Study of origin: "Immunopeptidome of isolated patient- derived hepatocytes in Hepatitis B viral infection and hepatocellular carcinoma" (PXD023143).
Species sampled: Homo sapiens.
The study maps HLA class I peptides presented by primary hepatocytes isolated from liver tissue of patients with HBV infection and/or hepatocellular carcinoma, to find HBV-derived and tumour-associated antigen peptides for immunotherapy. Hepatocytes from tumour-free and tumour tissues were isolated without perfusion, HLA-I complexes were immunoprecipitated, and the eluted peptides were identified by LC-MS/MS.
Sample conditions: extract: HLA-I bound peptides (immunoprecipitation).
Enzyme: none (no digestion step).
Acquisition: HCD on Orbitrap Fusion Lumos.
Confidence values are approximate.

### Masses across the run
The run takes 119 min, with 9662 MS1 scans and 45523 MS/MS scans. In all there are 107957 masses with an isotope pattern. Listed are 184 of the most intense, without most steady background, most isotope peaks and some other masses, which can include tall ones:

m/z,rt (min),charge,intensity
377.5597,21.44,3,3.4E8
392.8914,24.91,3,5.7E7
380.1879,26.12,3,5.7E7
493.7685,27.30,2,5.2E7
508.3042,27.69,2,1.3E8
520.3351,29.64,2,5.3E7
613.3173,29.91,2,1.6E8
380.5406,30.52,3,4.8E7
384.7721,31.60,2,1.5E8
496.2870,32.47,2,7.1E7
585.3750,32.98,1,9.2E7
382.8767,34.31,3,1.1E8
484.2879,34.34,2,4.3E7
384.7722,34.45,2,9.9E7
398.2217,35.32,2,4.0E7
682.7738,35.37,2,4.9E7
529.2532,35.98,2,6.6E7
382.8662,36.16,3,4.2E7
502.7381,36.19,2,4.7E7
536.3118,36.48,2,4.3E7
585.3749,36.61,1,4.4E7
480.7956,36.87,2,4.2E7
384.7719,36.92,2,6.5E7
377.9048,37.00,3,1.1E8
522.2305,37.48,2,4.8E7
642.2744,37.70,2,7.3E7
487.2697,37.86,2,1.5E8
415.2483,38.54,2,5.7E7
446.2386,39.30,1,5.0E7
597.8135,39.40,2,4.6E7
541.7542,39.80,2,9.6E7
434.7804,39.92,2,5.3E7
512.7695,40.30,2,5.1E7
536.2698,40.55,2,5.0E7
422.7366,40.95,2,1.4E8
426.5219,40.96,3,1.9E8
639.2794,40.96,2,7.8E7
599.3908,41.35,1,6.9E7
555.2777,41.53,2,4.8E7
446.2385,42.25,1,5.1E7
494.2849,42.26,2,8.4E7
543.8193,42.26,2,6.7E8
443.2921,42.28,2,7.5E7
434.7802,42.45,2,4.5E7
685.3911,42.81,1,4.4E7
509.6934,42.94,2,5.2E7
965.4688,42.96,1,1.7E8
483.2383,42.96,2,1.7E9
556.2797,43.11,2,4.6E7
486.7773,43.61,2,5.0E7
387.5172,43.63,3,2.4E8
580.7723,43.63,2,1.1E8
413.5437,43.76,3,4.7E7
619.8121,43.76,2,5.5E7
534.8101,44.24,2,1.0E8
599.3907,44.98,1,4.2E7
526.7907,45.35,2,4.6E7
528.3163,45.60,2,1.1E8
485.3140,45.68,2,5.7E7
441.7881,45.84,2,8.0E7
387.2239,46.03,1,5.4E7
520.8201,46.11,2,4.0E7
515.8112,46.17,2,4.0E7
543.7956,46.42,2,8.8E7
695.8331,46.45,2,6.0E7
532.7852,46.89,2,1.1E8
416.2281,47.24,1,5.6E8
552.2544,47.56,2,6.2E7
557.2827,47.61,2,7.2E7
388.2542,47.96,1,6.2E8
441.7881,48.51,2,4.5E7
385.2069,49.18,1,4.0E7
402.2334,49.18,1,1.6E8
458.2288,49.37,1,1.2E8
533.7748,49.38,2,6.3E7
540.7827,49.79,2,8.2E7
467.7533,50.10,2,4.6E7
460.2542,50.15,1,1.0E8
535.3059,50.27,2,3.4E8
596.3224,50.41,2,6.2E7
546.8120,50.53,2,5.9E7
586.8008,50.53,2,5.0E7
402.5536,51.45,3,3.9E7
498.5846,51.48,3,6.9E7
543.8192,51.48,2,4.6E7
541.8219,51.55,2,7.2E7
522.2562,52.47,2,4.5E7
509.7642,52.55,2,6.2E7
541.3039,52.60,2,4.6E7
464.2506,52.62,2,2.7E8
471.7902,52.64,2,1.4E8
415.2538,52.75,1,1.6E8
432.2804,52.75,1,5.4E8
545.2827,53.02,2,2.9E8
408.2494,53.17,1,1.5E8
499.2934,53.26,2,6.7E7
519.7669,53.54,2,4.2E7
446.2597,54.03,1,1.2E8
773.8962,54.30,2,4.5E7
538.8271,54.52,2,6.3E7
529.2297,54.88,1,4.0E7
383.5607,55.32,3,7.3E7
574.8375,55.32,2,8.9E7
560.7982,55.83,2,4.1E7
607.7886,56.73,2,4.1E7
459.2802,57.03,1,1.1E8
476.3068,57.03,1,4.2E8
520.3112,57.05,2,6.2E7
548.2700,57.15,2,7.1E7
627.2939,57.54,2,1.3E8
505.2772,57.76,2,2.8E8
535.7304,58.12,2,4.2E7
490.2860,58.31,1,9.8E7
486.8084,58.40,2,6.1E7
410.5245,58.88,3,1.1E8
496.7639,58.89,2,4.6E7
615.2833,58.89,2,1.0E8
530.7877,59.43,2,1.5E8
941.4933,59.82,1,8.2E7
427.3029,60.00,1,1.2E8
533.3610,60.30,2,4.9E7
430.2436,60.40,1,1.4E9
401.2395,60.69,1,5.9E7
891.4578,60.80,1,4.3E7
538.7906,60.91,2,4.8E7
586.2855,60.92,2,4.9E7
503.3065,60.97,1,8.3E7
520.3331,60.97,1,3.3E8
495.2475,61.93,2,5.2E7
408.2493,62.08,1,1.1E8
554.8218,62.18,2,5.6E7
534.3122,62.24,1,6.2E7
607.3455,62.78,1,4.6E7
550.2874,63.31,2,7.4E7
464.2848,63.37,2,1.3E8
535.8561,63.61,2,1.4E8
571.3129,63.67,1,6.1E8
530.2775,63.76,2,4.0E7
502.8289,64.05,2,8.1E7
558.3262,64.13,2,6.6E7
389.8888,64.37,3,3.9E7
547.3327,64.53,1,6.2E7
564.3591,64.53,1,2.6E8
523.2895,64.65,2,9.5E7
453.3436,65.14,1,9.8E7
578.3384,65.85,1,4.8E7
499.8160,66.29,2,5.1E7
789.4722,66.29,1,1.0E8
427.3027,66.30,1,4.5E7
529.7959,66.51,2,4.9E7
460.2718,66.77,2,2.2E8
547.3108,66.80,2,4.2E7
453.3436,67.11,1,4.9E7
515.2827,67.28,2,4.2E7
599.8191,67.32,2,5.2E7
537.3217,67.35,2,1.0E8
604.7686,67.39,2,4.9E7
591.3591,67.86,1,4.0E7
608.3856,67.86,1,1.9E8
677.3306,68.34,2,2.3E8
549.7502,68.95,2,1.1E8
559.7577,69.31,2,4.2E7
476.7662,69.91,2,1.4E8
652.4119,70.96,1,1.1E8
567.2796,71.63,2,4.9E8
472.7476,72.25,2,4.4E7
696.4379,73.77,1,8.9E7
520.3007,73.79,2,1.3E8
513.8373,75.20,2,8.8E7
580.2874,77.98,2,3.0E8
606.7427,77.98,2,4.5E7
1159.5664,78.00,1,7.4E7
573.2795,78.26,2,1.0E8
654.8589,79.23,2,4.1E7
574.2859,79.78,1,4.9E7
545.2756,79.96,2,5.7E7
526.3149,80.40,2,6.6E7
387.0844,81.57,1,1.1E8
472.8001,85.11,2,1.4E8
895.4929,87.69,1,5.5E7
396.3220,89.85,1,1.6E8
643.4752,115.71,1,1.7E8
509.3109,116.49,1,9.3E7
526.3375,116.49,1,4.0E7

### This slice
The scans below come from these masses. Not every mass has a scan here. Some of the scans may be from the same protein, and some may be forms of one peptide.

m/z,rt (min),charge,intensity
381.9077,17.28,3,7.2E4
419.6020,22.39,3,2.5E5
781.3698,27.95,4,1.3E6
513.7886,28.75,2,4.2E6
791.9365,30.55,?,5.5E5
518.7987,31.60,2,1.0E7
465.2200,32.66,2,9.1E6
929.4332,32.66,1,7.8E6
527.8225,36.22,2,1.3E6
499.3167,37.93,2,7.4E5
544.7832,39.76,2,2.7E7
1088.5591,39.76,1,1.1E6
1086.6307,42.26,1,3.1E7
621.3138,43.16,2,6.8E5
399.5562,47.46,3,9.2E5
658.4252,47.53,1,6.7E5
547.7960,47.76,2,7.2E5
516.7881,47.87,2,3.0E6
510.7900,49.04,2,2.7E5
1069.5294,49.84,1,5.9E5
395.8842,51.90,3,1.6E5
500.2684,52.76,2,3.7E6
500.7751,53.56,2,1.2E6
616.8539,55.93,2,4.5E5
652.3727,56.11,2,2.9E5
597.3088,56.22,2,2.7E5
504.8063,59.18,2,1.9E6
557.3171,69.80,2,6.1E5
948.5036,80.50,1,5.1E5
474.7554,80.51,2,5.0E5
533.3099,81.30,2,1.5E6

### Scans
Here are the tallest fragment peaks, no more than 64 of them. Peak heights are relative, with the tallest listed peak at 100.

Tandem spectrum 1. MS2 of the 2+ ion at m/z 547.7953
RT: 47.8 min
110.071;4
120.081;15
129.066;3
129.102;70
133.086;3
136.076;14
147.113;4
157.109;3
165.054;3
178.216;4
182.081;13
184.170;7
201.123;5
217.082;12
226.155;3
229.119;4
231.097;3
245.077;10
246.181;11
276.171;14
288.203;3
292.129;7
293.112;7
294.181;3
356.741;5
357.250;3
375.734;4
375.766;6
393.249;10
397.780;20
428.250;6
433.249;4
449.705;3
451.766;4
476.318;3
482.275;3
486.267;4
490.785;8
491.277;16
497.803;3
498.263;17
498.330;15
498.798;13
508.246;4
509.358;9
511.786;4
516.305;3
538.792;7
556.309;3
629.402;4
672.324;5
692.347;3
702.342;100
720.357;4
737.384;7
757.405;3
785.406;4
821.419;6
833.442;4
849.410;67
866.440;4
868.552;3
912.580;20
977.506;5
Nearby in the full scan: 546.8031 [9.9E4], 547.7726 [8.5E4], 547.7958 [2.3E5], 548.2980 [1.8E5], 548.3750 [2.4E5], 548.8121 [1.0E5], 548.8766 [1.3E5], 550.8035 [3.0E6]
Candidate peptides:
1. RLSETDFKV, high, 99%
Protein: Pre-mRNA-splicing regulator WTAP (WTAP, Q15007)
Peaks accounted for: 702.342: b6+ | 849.410: b7+ | 120.081: F immonium | 246.181: y2+ | 393.249: y3+ | 538.792: precursor-H2O++ | 821.419: a7+ | 977.506: b8+ | 720.357: y6-H2O+ | 486.267: b4+

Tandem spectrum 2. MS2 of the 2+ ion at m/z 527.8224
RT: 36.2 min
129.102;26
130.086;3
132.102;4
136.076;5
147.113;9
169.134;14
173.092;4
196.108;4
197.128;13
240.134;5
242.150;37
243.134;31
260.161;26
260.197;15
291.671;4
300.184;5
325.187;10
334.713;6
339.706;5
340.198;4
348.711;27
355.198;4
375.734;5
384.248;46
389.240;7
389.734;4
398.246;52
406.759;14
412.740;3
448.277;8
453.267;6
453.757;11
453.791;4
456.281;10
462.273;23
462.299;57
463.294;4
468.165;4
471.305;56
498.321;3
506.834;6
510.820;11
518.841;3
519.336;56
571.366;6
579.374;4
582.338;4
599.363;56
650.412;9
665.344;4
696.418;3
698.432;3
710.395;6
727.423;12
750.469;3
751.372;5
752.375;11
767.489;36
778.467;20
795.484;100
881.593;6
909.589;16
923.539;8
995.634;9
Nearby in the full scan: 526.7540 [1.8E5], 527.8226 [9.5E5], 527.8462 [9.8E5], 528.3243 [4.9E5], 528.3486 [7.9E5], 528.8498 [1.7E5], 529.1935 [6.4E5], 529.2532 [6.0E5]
Candidate peptides:
1. KRVSQPVQL, high, 99%
Protein: Kinesin-like protein KIF1B (KIF1B, O60333)
Peaks accounted for: 795.484: b7+ | 471.305: b4+ | 599.363: b5+ | 398.246: b7++ | 242.150: y2-H2O+ | 767.489: a7+ | 243.134: y2-NH3+ | 348.711: b6++ | 260.161: y2+ | 462.273: b8++ | 169.134: int(PV-CO) | 197.128: int(PV) | 453.757: b8-NH3++ | 456.281: y4+ | 325.187: int(QPV) | 923.539: b8+ | 389.240: b7-H2O++ | 453.267: b8-H2O++ | 571.366: a5+ | 300.184: b5++ | 339.706: b6-H2O++ | 389.734: b7-NH3++ | 291.671: b5-NH3++ | 582.338: b5-NH3+ | 340.198: b6-NH3++ | 132.102: y1+ | 696.418: b6+

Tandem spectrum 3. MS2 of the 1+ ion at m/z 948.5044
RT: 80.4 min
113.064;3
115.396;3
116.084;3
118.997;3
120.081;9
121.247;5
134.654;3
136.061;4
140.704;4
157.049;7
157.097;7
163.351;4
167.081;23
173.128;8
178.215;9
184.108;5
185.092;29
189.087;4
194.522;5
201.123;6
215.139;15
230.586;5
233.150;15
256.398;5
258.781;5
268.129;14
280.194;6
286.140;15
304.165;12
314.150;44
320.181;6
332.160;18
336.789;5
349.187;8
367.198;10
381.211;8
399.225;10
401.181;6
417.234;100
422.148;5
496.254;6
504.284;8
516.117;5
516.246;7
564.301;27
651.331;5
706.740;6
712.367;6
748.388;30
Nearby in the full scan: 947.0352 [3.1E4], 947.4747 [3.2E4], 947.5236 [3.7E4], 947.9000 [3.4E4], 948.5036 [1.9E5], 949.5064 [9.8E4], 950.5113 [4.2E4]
Candidate peptides:
1. SLPSFPSTL, high, 99%
Protein: ARF GTPase-activating protein GIT2 (GIT2, Q14161)
Peaks accounted for: 417.234: y4+ | 314.150: int(PSF-H2O) | 748.388: y7+ | 185.092: int(PS) | 564.301: y5+ | 167.081: int(PS-H2O) | 332.160: int(PSF) | 215.139: y2-H2O+ | 233.150: y2+ | 286.140: int(PST) | 268.129: int(PST-H2O) | 367.198: b4-H2O+ | 399.225: y4-H2O+ | 120.081: F immonium | 173.128: a2+ | 516.246: int(PSFPS) | 157.097: int(PS-CO) | 320.181: y3+ | 201.123: b2+ | 651.331: y6+ | 189.087: int(ST)

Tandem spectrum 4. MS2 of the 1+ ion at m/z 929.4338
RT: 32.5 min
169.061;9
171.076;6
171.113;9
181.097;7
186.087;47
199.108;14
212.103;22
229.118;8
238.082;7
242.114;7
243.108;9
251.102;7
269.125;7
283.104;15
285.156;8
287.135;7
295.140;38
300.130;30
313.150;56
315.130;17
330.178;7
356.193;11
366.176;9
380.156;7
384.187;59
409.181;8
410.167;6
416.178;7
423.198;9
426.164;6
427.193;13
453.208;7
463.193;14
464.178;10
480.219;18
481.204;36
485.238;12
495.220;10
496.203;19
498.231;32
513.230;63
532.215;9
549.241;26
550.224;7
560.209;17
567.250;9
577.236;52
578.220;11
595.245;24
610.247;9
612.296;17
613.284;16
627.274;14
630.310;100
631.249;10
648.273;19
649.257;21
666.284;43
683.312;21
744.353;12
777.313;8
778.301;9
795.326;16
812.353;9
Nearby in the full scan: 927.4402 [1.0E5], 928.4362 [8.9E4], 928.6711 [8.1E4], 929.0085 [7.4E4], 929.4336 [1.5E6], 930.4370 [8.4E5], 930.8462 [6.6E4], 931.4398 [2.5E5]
Candidate peptides:
1. GQNPTNAEV, high, 99%
Protein: Myosin light polypeptide 6 (MYL6, P60660) (or a close relative)
Peaks accounted for: 630.310: y6+ | 513.230: int(PTNAE) | 384.187: int(PTNA) | 313.150: int(NPT) | 186.087: b2+ | 666.284: b7-NH3+ | 295.140: int(NPT-H2O) | 481.204: b5-NH3+ | 498.231: b5+ | 300.130: b3+ | 595.245: b6-NH3+ | 683.312: b7+ | 480.219: b5-H2O+ | 612.296: y6-H2O+ | 315.130: int(NAE) | 795.326: b8-NH3+ | 613.284: y6-NH3+ | 427.193: int(NPTN) | 744.353: y7+ | 812.353: b8+ | 229.118: y2-H2O+ | 287.135: int(TNA) | 416.178: int(TNAE) | 269.125: int(TNA-H2O) | 380.156: b4-NH3+

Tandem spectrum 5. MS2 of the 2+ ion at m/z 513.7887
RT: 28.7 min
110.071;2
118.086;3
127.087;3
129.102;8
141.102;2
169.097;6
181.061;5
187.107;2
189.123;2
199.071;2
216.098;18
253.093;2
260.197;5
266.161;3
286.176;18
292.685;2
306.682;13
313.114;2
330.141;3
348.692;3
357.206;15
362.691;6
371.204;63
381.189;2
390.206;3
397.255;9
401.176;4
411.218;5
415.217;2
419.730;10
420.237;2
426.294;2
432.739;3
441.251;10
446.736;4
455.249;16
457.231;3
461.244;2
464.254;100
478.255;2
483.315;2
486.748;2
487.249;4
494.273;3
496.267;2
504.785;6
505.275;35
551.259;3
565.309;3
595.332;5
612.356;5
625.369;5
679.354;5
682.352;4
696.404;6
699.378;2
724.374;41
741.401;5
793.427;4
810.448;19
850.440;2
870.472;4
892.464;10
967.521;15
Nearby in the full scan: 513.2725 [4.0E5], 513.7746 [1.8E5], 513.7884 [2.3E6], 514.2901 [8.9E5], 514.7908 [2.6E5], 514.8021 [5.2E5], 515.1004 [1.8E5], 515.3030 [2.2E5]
Candidate peptides:
1. RIRGEEPAV, high, 99%
Protein: Diphthine methyl ester synthase (DPH5, Q9H2P9)
Peaks accounted for: 371.204: b6++ | 724.374: b6-NH3+ | 505.275: precursor-NH3++ | 286.176: y3+ | 455.249: b8++ | 306.682: b5++ | 419.730: b7++ | 892.464: b8-NH3+ | 169.097: int(PA) | 362.691: b6-NH3++ | 504.785: precursor-H2O++ | 411.218: b7-NH3++ | 741.401: b6+ | 595.332: b5-NH3+ | 612.356: b5+ | 870.472: y8+ | 446.736: b8-NH3++ | 118.086: y1+ | 189.123: y2+ | 426.294: b3+ | 141.102: int(PA-CO) | 483.315: b4+ | 415.217: y4+

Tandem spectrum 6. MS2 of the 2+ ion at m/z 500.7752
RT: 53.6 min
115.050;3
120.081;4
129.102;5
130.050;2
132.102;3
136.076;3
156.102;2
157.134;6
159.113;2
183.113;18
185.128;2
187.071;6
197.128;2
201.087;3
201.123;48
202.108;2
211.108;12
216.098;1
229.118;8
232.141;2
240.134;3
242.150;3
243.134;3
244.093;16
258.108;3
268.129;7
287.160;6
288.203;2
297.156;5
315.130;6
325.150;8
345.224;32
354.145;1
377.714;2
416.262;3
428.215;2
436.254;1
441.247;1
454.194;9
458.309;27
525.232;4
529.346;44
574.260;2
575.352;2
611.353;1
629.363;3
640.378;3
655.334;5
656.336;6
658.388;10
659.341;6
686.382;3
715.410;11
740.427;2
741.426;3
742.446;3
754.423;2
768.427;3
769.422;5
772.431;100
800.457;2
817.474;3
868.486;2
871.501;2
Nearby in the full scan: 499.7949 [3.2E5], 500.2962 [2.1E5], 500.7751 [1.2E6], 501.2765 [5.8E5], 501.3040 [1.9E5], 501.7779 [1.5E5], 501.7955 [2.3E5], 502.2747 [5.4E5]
Candidate peptides:
1. EVGGEALGRL, high, 99%
Protein: Hemoglobin subunit beta (HBB, P68871) (or a close relative)
Peaks accounted for: 772.431: y8+ | 201.123: a2+ | 529.346: y5+ | 345.224: y3+ | 458.309: y4+ | 244.093: int(GGE) | 211.108: b2-H2O+ | 715.410: y7+ | 658.388: y6+ | 454.194: b5-H2O+ | 229.118: b2+ | 325.150: b4-H2O+ | 268.129: b3-H2O+ | 187.071: int(GE) | 157.134: int(AL-CO) | 315.130: int(GGEA) | 525.232: b6-H2O+ | 132.102: y1+ | 115.050: int(GG) | 258.108: int(GEA) | 242.150: int(ALG) | 201.087: int(EA) | 640.378: y6-H2O+ | 754.423: y8-H2O+ | 185.128: int(AL) | 288.203: y2+ | 377.714: y8-H2O++ | 871.501: y9+ | 436.254: y9++

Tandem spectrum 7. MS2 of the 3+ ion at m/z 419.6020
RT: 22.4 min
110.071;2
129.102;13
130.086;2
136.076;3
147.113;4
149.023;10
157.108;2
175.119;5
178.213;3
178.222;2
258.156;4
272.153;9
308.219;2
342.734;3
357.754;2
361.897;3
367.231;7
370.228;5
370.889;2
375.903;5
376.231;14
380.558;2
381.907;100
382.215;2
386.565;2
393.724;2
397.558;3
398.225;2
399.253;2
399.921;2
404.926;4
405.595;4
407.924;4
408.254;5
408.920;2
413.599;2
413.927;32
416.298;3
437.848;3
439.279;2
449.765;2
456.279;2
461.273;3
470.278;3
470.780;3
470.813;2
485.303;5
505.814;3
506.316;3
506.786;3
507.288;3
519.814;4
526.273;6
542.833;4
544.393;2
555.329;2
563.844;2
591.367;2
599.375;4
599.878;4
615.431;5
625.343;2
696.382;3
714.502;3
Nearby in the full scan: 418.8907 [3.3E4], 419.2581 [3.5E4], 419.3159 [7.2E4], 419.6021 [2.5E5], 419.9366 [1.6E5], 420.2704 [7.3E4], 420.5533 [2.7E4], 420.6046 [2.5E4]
Candidate peptides:
1. RRTEVAKKRL, high, 99%
Protein: Putative RNA-binding protein Luc7-like 2 (LUC7L2, Q9Y383)
Peaks accounted for: 413.927: precursor-NH3+++ | 272.153: b4++ | 526.273: b4-NH3+ | 615.431: y5+ | 485.303: b8++ | 416.298: y3+ | 714.502: y6+ | 696.382: b6-NH3+ | 544.393: y4+ | 413.599: precursor-H2O+++ | 157.108: b2++ | 625.343: b5-NH3+ | 357.754: y6++ | 308.219: y5++

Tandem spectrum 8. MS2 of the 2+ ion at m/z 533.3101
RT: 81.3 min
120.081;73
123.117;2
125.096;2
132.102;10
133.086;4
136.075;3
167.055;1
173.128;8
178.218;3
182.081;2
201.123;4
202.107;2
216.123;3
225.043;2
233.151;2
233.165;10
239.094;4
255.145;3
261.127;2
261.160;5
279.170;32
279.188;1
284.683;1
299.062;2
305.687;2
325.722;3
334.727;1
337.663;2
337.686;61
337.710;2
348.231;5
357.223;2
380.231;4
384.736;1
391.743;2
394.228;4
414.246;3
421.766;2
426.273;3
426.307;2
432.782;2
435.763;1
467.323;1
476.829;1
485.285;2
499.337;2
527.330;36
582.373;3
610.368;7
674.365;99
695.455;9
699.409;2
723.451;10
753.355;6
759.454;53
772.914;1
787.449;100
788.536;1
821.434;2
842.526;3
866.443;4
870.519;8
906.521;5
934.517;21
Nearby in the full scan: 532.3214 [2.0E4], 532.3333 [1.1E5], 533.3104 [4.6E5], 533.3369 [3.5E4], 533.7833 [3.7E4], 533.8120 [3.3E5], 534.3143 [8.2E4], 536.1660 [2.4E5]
Candidate peptides:
1. RVTGLM[Oxidation]IFI, high, 99%
Protein: Sodium-driven chloride bicarbonate exchanger (SLC4A10, Q6U841) (or a close relative)
Peaks accounted for: 787.449: b7+ | 674.365: b6+ | 120.081: F immonium | 337.686: b6++ | 759.454: a7+ | 527.330: b5+ | 279.170: y2+ | 934.517: b8+ | 723.451: b7-CH4SO+ | 132.102: y1+ | 870.519: b8-CH4SO+ | 173.128: int(VT-CO) | 610.368: b6-CH4SO+ | 261.160: y2-H2O+ | 906.521: a8+ | 201.123: int(VT) | 394.228: b7++ | 414.246: b4+ | 261.127: int(LM[Oxidation]) | 357.223: b3+ | 499.337: a5+

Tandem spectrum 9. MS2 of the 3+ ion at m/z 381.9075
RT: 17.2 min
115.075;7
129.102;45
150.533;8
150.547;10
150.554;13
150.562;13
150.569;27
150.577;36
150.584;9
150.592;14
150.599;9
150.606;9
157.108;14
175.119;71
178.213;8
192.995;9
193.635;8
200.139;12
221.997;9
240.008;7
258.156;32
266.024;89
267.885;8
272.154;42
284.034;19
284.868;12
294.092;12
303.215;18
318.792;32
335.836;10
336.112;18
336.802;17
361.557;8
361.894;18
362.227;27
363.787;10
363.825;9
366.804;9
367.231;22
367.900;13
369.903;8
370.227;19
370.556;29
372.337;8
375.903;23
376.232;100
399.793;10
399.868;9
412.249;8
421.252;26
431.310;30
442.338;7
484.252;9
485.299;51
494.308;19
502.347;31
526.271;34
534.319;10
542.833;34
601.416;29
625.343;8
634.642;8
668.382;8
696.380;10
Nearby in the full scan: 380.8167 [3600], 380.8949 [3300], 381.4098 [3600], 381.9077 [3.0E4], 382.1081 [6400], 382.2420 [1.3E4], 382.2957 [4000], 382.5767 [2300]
Compared with scan 7, the neutral mass is about 113.08 Da lighter. The peaks in common include scan 7's b2++, b4++ and b8++. Moved by the same mass: that scan's y3+ to 303.215 (y2+ here), y4+ to 431.310 (y3+ here), y5+ to 502.347 (y4+ here), y6+ to 601.416 (y5+ here).
Candidate peptides:
1. RRTEVAKKR, high, 99%
Protein: Putative RNA-binding protein Luc7-like 2 (LUC7L2, Q9Y383)
Peaks accounted for: 376.232: precursor-NH3+++ | 175.119: y1+ | 485.299: b8++ | 272.154: b4++ | 526.271: b4-NH3+ | 502.347: y4+ | 431.310: y3+ | 601.416: y5+ | 421.252: b7++ | 375.903: precursor-H2O+++ | 494.308: y8++ | 303.215: y2+ | 157.108: b2++ | 696.380: b6-NH3+ | 412.249: b7-H2O++ | 625.343: b5-NH3+

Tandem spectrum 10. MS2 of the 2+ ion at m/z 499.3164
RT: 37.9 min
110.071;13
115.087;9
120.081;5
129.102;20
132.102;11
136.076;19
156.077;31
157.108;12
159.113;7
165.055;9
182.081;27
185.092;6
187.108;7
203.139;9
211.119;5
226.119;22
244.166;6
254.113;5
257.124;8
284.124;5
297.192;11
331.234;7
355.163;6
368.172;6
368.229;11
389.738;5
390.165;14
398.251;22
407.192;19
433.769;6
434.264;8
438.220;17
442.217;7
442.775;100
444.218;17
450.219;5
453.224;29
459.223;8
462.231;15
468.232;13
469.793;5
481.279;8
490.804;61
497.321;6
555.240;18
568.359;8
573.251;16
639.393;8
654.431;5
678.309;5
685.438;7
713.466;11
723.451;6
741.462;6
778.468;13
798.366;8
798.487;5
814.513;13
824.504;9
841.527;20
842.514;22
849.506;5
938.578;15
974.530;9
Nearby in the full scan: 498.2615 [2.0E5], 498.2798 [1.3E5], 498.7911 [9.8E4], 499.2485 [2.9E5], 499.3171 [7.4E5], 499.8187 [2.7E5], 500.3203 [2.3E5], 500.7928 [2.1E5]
Candidate peptides:
1. RQVLAARAI, high, 99%
Protein: DCC-interacting protein 13-beta (APPL2, Q8NEU8)
Peaks accounted for: 490.804: precursor-NH3++ | 398.251: b7++ | 841.527: y8+ | 778.468: b7-NH3+ | 713.466: y7+ | 132.102: y1+ | 203.139: y2+ | 824.504: y8-NH3+ | 639.393: b6+ | 568.359: b5+ | 433.769: b8++ | 497.321: b4+ | 849.506: b8-NH3+ | 389.738: b7-NH3++

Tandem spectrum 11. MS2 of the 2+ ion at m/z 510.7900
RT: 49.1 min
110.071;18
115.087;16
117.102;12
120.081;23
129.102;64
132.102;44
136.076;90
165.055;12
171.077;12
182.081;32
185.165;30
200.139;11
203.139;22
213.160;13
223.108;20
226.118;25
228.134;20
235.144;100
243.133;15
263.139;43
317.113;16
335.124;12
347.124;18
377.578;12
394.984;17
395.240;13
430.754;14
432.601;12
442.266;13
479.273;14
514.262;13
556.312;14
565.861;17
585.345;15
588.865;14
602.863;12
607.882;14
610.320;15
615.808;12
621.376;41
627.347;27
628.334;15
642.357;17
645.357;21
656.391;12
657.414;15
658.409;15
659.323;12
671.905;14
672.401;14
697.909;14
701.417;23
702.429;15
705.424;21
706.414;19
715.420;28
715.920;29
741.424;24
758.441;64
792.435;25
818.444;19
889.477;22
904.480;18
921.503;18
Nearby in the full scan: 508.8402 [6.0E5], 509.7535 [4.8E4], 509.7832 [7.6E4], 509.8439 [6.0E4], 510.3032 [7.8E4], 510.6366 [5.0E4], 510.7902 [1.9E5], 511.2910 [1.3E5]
Candidate peptides:
1. VYLKEANAI, medium, 65%
2. VYLKENAAL, very low, 25%
More than one peptide fits the precursor and some of the fragments.
Protein: Kinesin-like protein KIF1B (KIF1B, O60333), if the peptide is right
Fragments explained for the leading candidate: 235.144: a2+ | 136.076: Y immonium | 758.441: y7+ | 132.102: y1+ | 263.139: b2+ | 627.347: y6-H2O+ | 889.477: b8+ | 203.139: y2+ | 645.357: y6+ | 818.444: b7+ | 921.503: y8+ | 904.480: y8-NH3+ | 628.334: y6-NH3+ | 442.266: int(LKEA)

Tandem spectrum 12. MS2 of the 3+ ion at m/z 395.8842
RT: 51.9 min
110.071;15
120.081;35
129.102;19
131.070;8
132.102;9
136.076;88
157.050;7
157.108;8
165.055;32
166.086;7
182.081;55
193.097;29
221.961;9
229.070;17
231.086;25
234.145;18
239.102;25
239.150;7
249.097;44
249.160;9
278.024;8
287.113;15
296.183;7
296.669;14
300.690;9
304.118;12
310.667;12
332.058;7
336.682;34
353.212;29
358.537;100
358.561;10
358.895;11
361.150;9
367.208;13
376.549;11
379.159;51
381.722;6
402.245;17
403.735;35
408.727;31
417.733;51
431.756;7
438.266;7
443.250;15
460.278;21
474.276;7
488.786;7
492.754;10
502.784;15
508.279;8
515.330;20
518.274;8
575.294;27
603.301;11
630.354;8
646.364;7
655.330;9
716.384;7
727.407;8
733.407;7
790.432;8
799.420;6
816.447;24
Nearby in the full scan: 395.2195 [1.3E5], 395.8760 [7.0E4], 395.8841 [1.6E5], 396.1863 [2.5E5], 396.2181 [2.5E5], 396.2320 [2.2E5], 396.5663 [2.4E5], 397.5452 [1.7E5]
Candidate peptides:
1. RRSGYITIGY, high, 99%
Protein: BTB/POZ domain-containing protein KCTD12 (KCTD12, Q96CX2)
Peaks accounted for: 136.076: Y immonium | 182.081: y1+ | 417.733: b7++ | 408.727: b7-H2O++ | 239.102: y2+ | 816.447: b7-H2O+ | 502.784: b9++ | 367.208: b6++ | 310.667: b5++ | 603.301: b5-NH3+ | 157.108: b2++ | 716.384: b6-NH3+ | 296.183: b2-NH3+ | 733.407: b6+ | 474.276: b8++
Apparently also in the isolation window: RRFPDLNRL (3+), giving 132.102: y1+ | 402.245: y3+ | 460.278: b3+ | 515.330: y4+ | 630.354: y5+ | 727.407: y6+

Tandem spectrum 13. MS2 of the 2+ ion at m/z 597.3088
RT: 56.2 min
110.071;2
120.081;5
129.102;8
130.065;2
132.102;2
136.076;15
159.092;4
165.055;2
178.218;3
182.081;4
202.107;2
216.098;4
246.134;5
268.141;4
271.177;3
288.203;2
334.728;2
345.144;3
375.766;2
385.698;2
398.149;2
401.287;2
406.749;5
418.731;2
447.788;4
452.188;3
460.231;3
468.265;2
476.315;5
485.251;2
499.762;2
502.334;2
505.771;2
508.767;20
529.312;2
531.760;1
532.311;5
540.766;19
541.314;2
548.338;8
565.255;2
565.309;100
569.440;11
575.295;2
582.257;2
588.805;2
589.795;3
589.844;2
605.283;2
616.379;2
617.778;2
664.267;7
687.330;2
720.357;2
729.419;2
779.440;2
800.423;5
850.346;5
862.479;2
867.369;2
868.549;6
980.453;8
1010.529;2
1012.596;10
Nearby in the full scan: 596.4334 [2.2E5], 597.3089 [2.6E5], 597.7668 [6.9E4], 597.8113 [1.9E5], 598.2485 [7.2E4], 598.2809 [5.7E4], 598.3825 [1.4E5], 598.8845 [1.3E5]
Candidate peptides:
1. [Gln->pyro-Glu]-QRM[Oxidation]YNTLRL, fairly high, 90%
Protein: ATP-binding cassette sub-family F member 3 (ABCF3, Q9NUQ8)
Peaks accounted for: 565.309: precursor-CH4SO++ | 136.076: Y immonium | 268.141: b2+ | 271.177: y2-NH3+ | 616.379: y5+ | 862.479: y7-CH4SO+ | 288.203: y2+ | 401.287: y3+ | 779.440: y6+ | 132.102: y1+ | 398.149: b3-NH3+ | 502.334: y4+ | 531.760: b8++

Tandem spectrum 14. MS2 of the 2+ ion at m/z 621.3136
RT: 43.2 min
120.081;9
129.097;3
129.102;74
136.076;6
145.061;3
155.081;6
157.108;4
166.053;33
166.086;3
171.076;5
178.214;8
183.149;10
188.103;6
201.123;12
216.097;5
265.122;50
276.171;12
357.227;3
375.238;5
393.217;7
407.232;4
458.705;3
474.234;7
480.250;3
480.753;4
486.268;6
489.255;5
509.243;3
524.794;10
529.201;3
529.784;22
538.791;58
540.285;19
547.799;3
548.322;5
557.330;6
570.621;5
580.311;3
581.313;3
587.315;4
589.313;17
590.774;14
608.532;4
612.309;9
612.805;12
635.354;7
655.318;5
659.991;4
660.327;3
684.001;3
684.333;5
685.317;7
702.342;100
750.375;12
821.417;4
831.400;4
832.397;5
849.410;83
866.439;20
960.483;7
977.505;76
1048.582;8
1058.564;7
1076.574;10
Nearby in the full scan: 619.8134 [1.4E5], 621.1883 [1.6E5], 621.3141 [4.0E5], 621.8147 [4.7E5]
Compared with scan 1, the neutral mass is about 147.04 Da heavier. Shared peaks include that scan's b4+, b6+, b7+ and b8+. Shifted by that mass: scan 1's y2+ to 393.217 (y3+ here), y3+ to 540.285 (y4+ here).
Candidate peptides:
1. RLSETDFKVM[Oxidation], high, 99%
Protein: Pre-mRNA-splicing regulator WTAP (WTAP, Q15007)
Peaks accounted for: 702.342: b6+ | 849.410: b7+ | 977.505: b8+ | 538.791: b9++ | 265.122: y2+ | 166.053: y1+ | 529.784: b9-H2O++ | 540.285: y4+ | 589.313: precursor-CH4SO++ | 201.123: y2-CH4SO+ | 276.171: int(FK) | 612.805: precursor-NH3++ | 1076.574: b9+ | 120.081: F immonium | 612.309: precursor-H2O++ | 1048.582: a9+ | 960.483: b8-NH3+ | 393.217: y3+ | 685.317: b6-NH3+ | 1058.564: b9-H2O+ | 486.268: b4+ | 655.318: y5+ | 684.333: b6-H2O+ | 375.238: int(FKV) | 489.255: b8++ | 821.417: a7+ | 831.400: b7-H2O+ | 587.315: b5+ | 480.753: b8-H2O++ isotope | 357.227: b3+ | 480.250: b8-H2O++

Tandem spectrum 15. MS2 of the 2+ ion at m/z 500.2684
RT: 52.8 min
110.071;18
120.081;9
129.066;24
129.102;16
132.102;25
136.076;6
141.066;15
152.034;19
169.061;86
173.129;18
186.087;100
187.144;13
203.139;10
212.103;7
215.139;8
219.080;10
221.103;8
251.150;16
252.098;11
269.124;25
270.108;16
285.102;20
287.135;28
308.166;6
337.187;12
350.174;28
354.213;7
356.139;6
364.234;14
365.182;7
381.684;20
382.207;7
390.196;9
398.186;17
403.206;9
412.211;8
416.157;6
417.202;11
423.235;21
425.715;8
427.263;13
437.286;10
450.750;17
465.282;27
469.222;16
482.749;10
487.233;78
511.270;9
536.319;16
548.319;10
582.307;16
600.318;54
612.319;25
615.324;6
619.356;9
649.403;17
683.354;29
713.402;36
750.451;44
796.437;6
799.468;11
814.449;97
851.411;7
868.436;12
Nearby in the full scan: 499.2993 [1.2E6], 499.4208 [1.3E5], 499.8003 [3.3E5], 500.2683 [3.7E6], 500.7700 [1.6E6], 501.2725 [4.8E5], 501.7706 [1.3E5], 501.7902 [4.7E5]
Candidate peptides:
1. GQTLLHM[Oxidation]AI, high, 99%
Protein: Rabankyrin-5 (ANKFY1, Q9P2R3)
Peaks accounted for: 186.087: b2+ | 814.449: y7+ | 169.061: b2-NH3+ | 487.233: y4+ | 600.318: y5+ | 750.451: y7-CH4SO+ | 713.402: y6+ | 287.135: b3+ | 350.174: y3+ | 465.282: int(TLLH) | 132.102: y1+ | 269.124: b3-H2O+ | 423.235: y4-CH4SO+ | 285.102: int(HM[Oxidation]) | 110.071: H immonium | 398.186: int(LHM[Oxidation]) | 649.403: y6-CH4SO+ | 469.222: y4-H2O+ | 251.150: int(LH) | 270.108: b3-NH3+ | 536.319: y5-CH4SO+ | 364.234: int(LLH) | 187.144: int(TL-CO) | 868.436: b8+ | 203.139: y2+ | 219.080: int(M[Oxidation]A) | 511.270: int(LLHM[Oxidation]) | 390.196: b7-H2O++ | 215.139: int(TL) | 425.715: b8-H2O++ | 382.207: b4-H2O+ | 851.411: b8-NH3+ | 796.437: y7-H2O+ | 356.139: int(HM[Oxidation]A)

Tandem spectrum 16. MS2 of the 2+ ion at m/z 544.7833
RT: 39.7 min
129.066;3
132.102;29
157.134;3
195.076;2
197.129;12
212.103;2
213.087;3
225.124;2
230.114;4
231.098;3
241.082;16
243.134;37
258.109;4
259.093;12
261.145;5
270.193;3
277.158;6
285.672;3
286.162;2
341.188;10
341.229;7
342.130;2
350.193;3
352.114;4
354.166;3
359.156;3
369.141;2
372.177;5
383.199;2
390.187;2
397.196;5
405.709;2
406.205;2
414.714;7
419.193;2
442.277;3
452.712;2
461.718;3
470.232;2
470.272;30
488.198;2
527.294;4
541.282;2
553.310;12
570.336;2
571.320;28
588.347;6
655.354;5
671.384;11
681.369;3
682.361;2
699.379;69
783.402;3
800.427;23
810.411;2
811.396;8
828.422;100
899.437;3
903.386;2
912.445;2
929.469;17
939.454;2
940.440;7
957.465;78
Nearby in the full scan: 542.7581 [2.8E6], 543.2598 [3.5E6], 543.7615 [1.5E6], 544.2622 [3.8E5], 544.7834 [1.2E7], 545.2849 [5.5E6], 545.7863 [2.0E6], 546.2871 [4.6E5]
Candidate peptides:
1. RLAETQEEI, high, 99%
Protein: Putative RNA-binding protein Luc7-like 2 (LUC7L2, Q9Y383) (or a close relative)
Peaks accounted for: 828.422: b7+ | 957.465: b8+ | 699.379: b6+ | 243.134: y2-H2O+ | 470.272: b4+ | 132.102: y1+ | 571.320: b5+ | 800.427: a7+ | 929.469: a8+ | 241.082: int(EE-H2O) | 553.310: b5-H2O+ | 259.093: int(EE) | 671.384: a6+ | 341.188: b6-H2O++ | 811.396: b7-NH3+ | 341.229: b3+ | 414.714: b7++ | 940.440: b8-NH3+ | 277.158: b5-H2O++ | 261.145: y2+ | 372.177: y3-H2O+ | 230.114: int(TQ) | 258.109: int(QE) | 681.369: b6-H2O+ | 350.193: b6++ | 270.193: b2+ | 231.098: int(ET) | 213.087: int(ET-H2O) | 442.277: a4+ | 359.156: int(ETQ) | 939.454: b8-H2O+ | 405.709: b7-H2O++ | 286.162: b5++ | 390.187: y3+ | 406.205: b7-NH3++ | 212.103: int(TQ-H2O) | 470.232: b8-H2O++ | 810.411: b7-H2O+ | 488.198: int(ETQE)

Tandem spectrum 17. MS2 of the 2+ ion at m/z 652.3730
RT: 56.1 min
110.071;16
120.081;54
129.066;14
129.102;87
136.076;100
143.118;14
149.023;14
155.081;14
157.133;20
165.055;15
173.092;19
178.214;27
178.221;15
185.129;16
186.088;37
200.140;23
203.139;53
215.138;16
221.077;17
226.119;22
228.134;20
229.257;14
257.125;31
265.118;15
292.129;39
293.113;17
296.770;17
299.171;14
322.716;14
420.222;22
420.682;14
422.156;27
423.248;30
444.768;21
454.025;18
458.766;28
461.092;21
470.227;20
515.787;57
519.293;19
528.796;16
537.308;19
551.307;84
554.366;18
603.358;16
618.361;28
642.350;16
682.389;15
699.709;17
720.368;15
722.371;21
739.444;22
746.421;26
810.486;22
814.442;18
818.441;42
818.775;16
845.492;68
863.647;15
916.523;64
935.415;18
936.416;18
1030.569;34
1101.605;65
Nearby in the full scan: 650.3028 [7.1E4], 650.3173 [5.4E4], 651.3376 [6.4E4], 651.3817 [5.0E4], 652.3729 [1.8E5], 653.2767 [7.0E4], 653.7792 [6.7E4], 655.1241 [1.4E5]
Candidate peptides:
1. YQKVVAGVANALA, high, 99%
Protein: Hemoglobin subunit beta (HBB, P68871) (or a close relative)
Peaks accounted for: 136.076: Y immonium | 551.307: b11++ | 845.492: b8+ | 1101.605: b11+ | 916.523: b9+ | 515.787: b10++ | 203.139: y2+ | 292.129: b2+ | 186.088: int(AN) | 1030.569: b10+ | 257.125: int(ANA) | 423.248: b8++ | 618.361: b5+ | 458.766: b9++ | 746.421: b7+ | 420.222: b3+ | 228.134: int(VAG) | 519.293: b4+ | 185.129: y2-H2O+ | 299.171: int(NAL) | 129.066: int(AG)

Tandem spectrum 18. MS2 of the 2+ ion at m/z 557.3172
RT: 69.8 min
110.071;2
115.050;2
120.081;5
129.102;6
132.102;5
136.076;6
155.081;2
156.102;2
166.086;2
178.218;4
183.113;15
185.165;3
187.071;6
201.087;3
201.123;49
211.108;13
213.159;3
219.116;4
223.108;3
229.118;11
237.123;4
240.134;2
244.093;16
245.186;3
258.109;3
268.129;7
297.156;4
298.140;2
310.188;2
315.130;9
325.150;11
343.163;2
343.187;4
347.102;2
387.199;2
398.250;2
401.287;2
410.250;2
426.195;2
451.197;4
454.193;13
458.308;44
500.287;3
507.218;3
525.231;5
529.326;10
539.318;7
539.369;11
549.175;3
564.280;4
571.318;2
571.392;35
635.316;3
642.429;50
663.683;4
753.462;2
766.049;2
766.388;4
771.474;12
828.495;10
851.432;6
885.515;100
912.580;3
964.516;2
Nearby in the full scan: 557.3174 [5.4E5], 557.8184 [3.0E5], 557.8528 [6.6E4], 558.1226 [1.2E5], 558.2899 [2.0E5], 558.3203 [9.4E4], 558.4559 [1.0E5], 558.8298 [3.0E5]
Compared with scan 6, this peptide measures about 113.08 Da heavier. The peaks in common include scan 6's b2+ and y1+. Shifted by that mass: scan 6's y2+ to 401.287 (y3+ here), y3+ to 458.308 (y4+ here), y4+ to 571.392 (y5+ here), y5+ to 642.429 (y6+ here), y6+ to 771.474 (y7+ here).
Candidate peptides:
1. EVGGEALGRLL, high, 99%
Protein: Hemoglobin subunit beta (HBB, P68871) (or a close relative)
Peaks accounted for: 885.515: y9+ | 642.429: y6+ | 201.123: a2+ | 458.308: y4+ | 571.392: y5+ | 244.093: int(GGE) | 454.193: b5-H2O+ | 211.108: b2-H2O+ | 771.474: y7+ | 325.150: b4-H2O+ | 229.118: b2+ | 828.495: y8+ | 315.130: int(GGEA) | 268.129: b3-H2O+ | 851.432: b9-H2O+ | 187.071: int(GE) | 525.231: b6-H2O+ | 132.102: y1+ | 245.186: y2+ | 201.087: int(EA) | 258.109: int(GEA) | 401.287: y3+ | 398.250: int(ALGR) | 115.050: int(GG) | 964.516: b10-H2O+ | 753.462: y7-H2O+ | 343.163: b4+

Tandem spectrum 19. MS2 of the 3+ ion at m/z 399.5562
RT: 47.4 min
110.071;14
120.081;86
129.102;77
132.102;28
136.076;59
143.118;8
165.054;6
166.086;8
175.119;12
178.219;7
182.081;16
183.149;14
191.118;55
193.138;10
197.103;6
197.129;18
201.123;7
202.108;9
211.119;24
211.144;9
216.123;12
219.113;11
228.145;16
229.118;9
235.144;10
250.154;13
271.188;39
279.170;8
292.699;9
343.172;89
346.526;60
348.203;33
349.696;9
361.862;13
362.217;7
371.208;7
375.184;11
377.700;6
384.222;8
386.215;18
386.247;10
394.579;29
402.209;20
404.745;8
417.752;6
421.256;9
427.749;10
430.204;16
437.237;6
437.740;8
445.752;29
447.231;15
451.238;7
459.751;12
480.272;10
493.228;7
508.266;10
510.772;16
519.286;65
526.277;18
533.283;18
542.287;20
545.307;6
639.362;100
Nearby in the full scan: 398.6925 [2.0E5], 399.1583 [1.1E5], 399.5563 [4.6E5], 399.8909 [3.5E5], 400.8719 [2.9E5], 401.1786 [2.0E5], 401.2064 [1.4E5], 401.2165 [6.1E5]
Candidate peptides:
1. ARDSKGRFFL, high, 99%
Protein: BTB/POZ domain-containing protein KCTD12 (KCTD12, Q96CX2)
Peaks accounted for: 639.362: y5+ | 343.172: b3+ | 120.081: F immonium | 132.102: y1+ | 211.119: b2-NH3+ | 402.209: a4+ | 386.215: b7++ | 533.283: b9++ | 228.145: b2+ | 430.204: b4+ | 459.751: b8++ | 508.266: int(GRFF) | 427.749: y7++ | 279.170: y2+ | 451.238: b8-NH3++ | 377.700: b7-NH3++

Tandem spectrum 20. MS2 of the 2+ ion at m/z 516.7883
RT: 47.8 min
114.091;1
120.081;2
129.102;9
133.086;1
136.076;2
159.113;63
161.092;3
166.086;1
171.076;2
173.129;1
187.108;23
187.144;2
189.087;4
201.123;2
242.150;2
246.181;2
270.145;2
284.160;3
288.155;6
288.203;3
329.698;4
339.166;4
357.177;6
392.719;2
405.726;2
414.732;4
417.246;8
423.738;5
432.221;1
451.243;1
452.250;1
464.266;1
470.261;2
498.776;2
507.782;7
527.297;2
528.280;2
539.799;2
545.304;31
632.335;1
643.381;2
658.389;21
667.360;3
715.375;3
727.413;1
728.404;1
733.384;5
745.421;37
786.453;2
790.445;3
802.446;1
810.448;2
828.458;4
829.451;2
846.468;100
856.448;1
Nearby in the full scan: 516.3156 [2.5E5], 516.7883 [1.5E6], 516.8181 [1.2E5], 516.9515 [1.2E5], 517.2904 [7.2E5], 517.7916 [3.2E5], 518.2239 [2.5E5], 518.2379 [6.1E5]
Candidate peptides:
1. SVTSIQERI, high, 99%
Protein: Kinesin-like protein KIF1B (KIF1B, O60333)
Peaks accounted for: 846.468: y7+ | 159.113: a2+ | 745.421: y6+ | 545.304: y4+ | 187.108: b2+ | 658.389: y5+ | 417.246: y3+ | 507.782: precursor-H2O++ | 288.155: b3+ | 357.177: b4-H2O+ | 423.738: y7++ | 189.087: int(TS) | 828.458: y7-H2O+ | 414.732: y7-H2O++ | 329.698: y5++ | 288.203: y2+ | 161.092: int(TS-CO) | 270.145: b3-H2O+ | 470.261: b5-H2O+ | 242.150: int(IQ) | 527.297: y4-H2O+ | 201.123: int(VT) | 171.076: int(TS-H2O) | 528.280: y4-NH3+ | 114.091: y1-H2O+ | 727.413: y6-H2O+ | 173.129: int(VT-CO) | 451.243: b8++ | 464.266: y8-H2O++

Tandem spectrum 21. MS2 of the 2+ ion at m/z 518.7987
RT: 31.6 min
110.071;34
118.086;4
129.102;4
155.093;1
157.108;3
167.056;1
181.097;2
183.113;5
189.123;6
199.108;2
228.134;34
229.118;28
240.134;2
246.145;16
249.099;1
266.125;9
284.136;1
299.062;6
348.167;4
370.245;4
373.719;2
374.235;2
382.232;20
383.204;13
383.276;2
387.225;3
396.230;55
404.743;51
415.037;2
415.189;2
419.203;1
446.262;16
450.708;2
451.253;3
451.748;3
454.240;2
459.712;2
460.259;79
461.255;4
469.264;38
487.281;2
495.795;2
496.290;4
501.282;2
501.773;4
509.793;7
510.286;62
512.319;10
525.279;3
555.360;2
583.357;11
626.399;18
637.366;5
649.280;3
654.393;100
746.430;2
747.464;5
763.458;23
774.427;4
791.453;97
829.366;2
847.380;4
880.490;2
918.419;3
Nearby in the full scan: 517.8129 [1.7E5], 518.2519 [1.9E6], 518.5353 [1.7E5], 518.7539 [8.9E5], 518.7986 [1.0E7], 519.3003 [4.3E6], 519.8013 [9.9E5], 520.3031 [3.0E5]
Candidate peptides:
1. RLEAAIHQV, high, 99%
Protein: Uncharacterized protein KIAA1755 (KIAA1755, Q5JYT7)
Peaks accounted for: 654.393: b6+ | 791.453: b7+ | 460.259: b8++ | 510.286: precursor-NH3++ | 396.230: b7++ | 110.071: H immonium | 228.134: y2-H2O+ | 229.118: y2-NH3+ | 763.458: a7+ | 626.399: a6+ | 246.145: y2+ | 383.204: y3+ | 266.125: int(HQ) | 509.793: precursor-H2O++ | 637.366: b6-NH3+ | 774.427: b7-NH3+ | 118.086: y1+ | 496.290: y4+ | 387.225: b7-H2O++ | 451.748: b8-NH3++ | 451.253: b8-H2O++ | 880.490: y8+ | 240.134: y4-NH3++

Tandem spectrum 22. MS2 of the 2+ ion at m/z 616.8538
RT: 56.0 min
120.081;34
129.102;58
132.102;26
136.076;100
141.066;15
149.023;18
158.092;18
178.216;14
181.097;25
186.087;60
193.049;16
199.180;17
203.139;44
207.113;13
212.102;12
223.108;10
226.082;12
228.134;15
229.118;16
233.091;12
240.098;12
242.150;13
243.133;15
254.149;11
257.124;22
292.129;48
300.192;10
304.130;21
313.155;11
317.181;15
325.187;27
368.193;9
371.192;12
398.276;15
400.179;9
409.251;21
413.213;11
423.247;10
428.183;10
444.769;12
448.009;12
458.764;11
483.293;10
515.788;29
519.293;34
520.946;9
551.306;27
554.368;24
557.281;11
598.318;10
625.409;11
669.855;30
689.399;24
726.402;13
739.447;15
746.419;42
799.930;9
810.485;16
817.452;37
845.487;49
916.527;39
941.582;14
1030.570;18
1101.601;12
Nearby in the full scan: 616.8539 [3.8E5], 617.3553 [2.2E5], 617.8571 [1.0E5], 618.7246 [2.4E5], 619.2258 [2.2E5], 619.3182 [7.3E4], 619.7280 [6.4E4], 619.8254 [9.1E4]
Relative to scan 17, this peptide measures about 71.04 Da lighter. Recurring here: that scan's b8+, b8++, b9+, b9++, b10+, b10++, b11+ and b11++. Moved by the same mass: that scan's y2+ to 132.102 (y1+ here).
Candidate peptides:
1. YQKVVAGVANAL, high, 99%
Protein: Hemoglobin subunit beta (HBB, P68871) (or a close relative)
Peaks accounted for: 136.076: Y immonium | 186.087: int(AN) | 845.487: b8+ | 292.129: b2+ | 203.139: y2+ | 746.419: b7+ | 916.527: b9+ | 519.293: b4+ | 515.788: b10++ | 551.306: b11++ | 132.102: y1+ | 689.399: b6+ | 257.124: int(ANA) | 158.092: int(AN-CO) | 1030.570: b10+ | 398.276: int(KVVA) | 317.181: y3+ | 228.134: int(VAG) | 941.582: y10+ | 1101.601: b11+ | 371.192: y4-NH3+ | 458.764: b9++ | 598.318: y7-NH3+ | 423.247: b8++

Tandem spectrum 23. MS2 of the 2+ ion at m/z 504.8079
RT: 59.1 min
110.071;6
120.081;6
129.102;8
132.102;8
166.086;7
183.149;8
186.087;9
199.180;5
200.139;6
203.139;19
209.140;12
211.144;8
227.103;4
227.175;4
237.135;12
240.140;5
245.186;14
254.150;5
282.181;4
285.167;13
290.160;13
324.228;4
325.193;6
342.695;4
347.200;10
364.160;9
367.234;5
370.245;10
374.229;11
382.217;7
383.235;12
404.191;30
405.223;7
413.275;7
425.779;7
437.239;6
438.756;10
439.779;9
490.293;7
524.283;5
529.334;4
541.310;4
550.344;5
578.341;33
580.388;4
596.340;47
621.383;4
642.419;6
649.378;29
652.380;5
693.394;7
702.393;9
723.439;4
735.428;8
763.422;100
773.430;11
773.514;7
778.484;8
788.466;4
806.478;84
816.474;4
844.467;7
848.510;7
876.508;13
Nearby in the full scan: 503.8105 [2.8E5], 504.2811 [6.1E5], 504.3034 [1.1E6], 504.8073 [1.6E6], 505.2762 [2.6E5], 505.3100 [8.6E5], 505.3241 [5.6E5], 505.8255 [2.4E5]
Candidate peptides:
1. KQLPEPLLA, high, 98%
Protein: CCAAT/enhancer-binding protein beta (CEBPB, P17676)
Peaks accounted for: 806.478: b7+ | 596.340: b5+ | 203.139: y2+ | 290.160: b5-NH3++ | 347.200: b6++ | 370.245: b3+ | 778.484: a7+ | 413.275: y4+ | 693.394: b6+ | 437.239: int(LPEP) | 788.466: b7-H2O+ | 324.228: int(PLL)
Apparently also in the isolation window: RQPPVANLI (2+), giving 132.102: y1+ | 245.186: y2+ | 285.167: b2+ | 382.217: b3+ | 529.334: y5+ | 578.341: b5+ | 649.378: b6+ | 723.439: y7+ | 763.422: b7+ | 876.508: b8+

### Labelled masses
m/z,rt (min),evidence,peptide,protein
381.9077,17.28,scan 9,RRTEVAKKR,LUC7L2
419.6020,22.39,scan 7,RRTEVAKKRL,LUC7L2
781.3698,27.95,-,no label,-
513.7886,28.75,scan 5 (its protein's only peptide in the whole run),RIRGEEPAV,DPH5 (rests on one peptide)
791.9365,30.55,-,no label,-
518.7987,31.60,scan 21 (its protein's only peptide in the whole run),RLEAAIHQV,KIAA1755 (rests on one peptide)
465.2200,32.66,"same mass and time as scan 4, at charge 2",GQNPTNAEV,MYL6 (or a close relative)
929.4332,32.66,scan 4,GQNPTNAEV,MYL6 (or a close relative)
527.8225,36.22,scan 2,KRVSQPVQL,KIF1B
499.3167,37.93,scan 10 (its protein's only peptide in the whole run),RQVLAARAI,APPL2 (rests on one peptide)
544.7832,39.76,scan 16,RLAETQEEI,LUC7L2 (or a close relative)
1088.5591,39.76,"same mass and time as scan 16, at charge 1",RLAETQEEI,LUC7L2 (or a close relative)
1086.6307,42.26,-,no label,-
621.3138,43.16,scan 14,RLSETDFKVM[Oxidation],WTAP
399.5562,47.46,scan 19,ARDSKGRFFL,KCTD12
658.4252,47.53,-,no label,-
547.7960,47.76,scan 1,RLSETDFKV,WTAP
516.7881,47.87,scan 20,SVTSIQERI,KIF1B
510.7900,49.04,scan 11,VYLKEANAI (uncertain),"KIF1B, if the peptide is right"
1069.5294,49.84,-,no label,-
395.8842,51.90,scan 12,RRSGYITIGY,KCTD12
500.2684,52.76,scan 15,GQTLLHM[Oxidation]AI,ANKFY1
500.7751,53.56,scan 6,EVGGEALGRL,HBB (or a close relative)
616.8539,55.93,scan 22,YQKVVAGVANAL,HBB (or a close relative)
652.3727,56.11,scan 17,YQKVVAGVANALA,HBB (or a close relative)
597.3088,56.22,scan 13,[Gln->pyro-Glu]-QRM[Oxidation]YNTLRL,ABCF3
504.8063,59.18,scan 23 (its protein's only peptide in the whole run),KQLPEPLLA,CEBPB (rests on one peptide)
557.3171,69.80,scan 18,EVGGEALGRLL,HBB (or a close relative)
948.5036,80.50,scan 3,SLPSFPSTL,GIT2
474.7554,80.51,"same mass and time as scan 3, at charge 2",SLPSFPSTL,GIT2
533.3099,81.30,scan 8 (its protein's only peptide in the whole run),RVTGLM[Oxidation]IFI,SLC4A10 (or a close relative) (rests on one peptide)

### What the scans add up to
- Scans 1 and 14: 2 peptides of Pre-mRNA-splicing regulator WTAP (WTAP, Q15007). These scans cover residues 12-21 of its 396 residues.
- Scans 2 and 20: 2 peptides of Kinesin-like protein KIF1B (KIF1B, O60333). These scans cover residues 456-464 and 610-618 of its 1816 residues. Scan 11 may belong here too.
- Scans 6, 17, 18 and 22: 4 peptides of Hemoglobin subunit beta (HBB, P68871). These scans cover residues 23-33 and 131-143 of its 147 residues. 2 of the peptides could also come from a close relative.
- Scans 7, 9 and 16: 3 peptides of Putative RNA-binding protein Luc7-like 2 (LUC7L2, Q9Y383). These scans cover residues 99-115 of its 392 residues. 1 of the peptides could also come from a close relative.
- Scans 12 and 19: 2 peptides of BTB/POZ domain-containing protein KCTD12 (KCTD12, Q96CX2). These scans cover residues 73-82 and 205-214 of its 325 residues.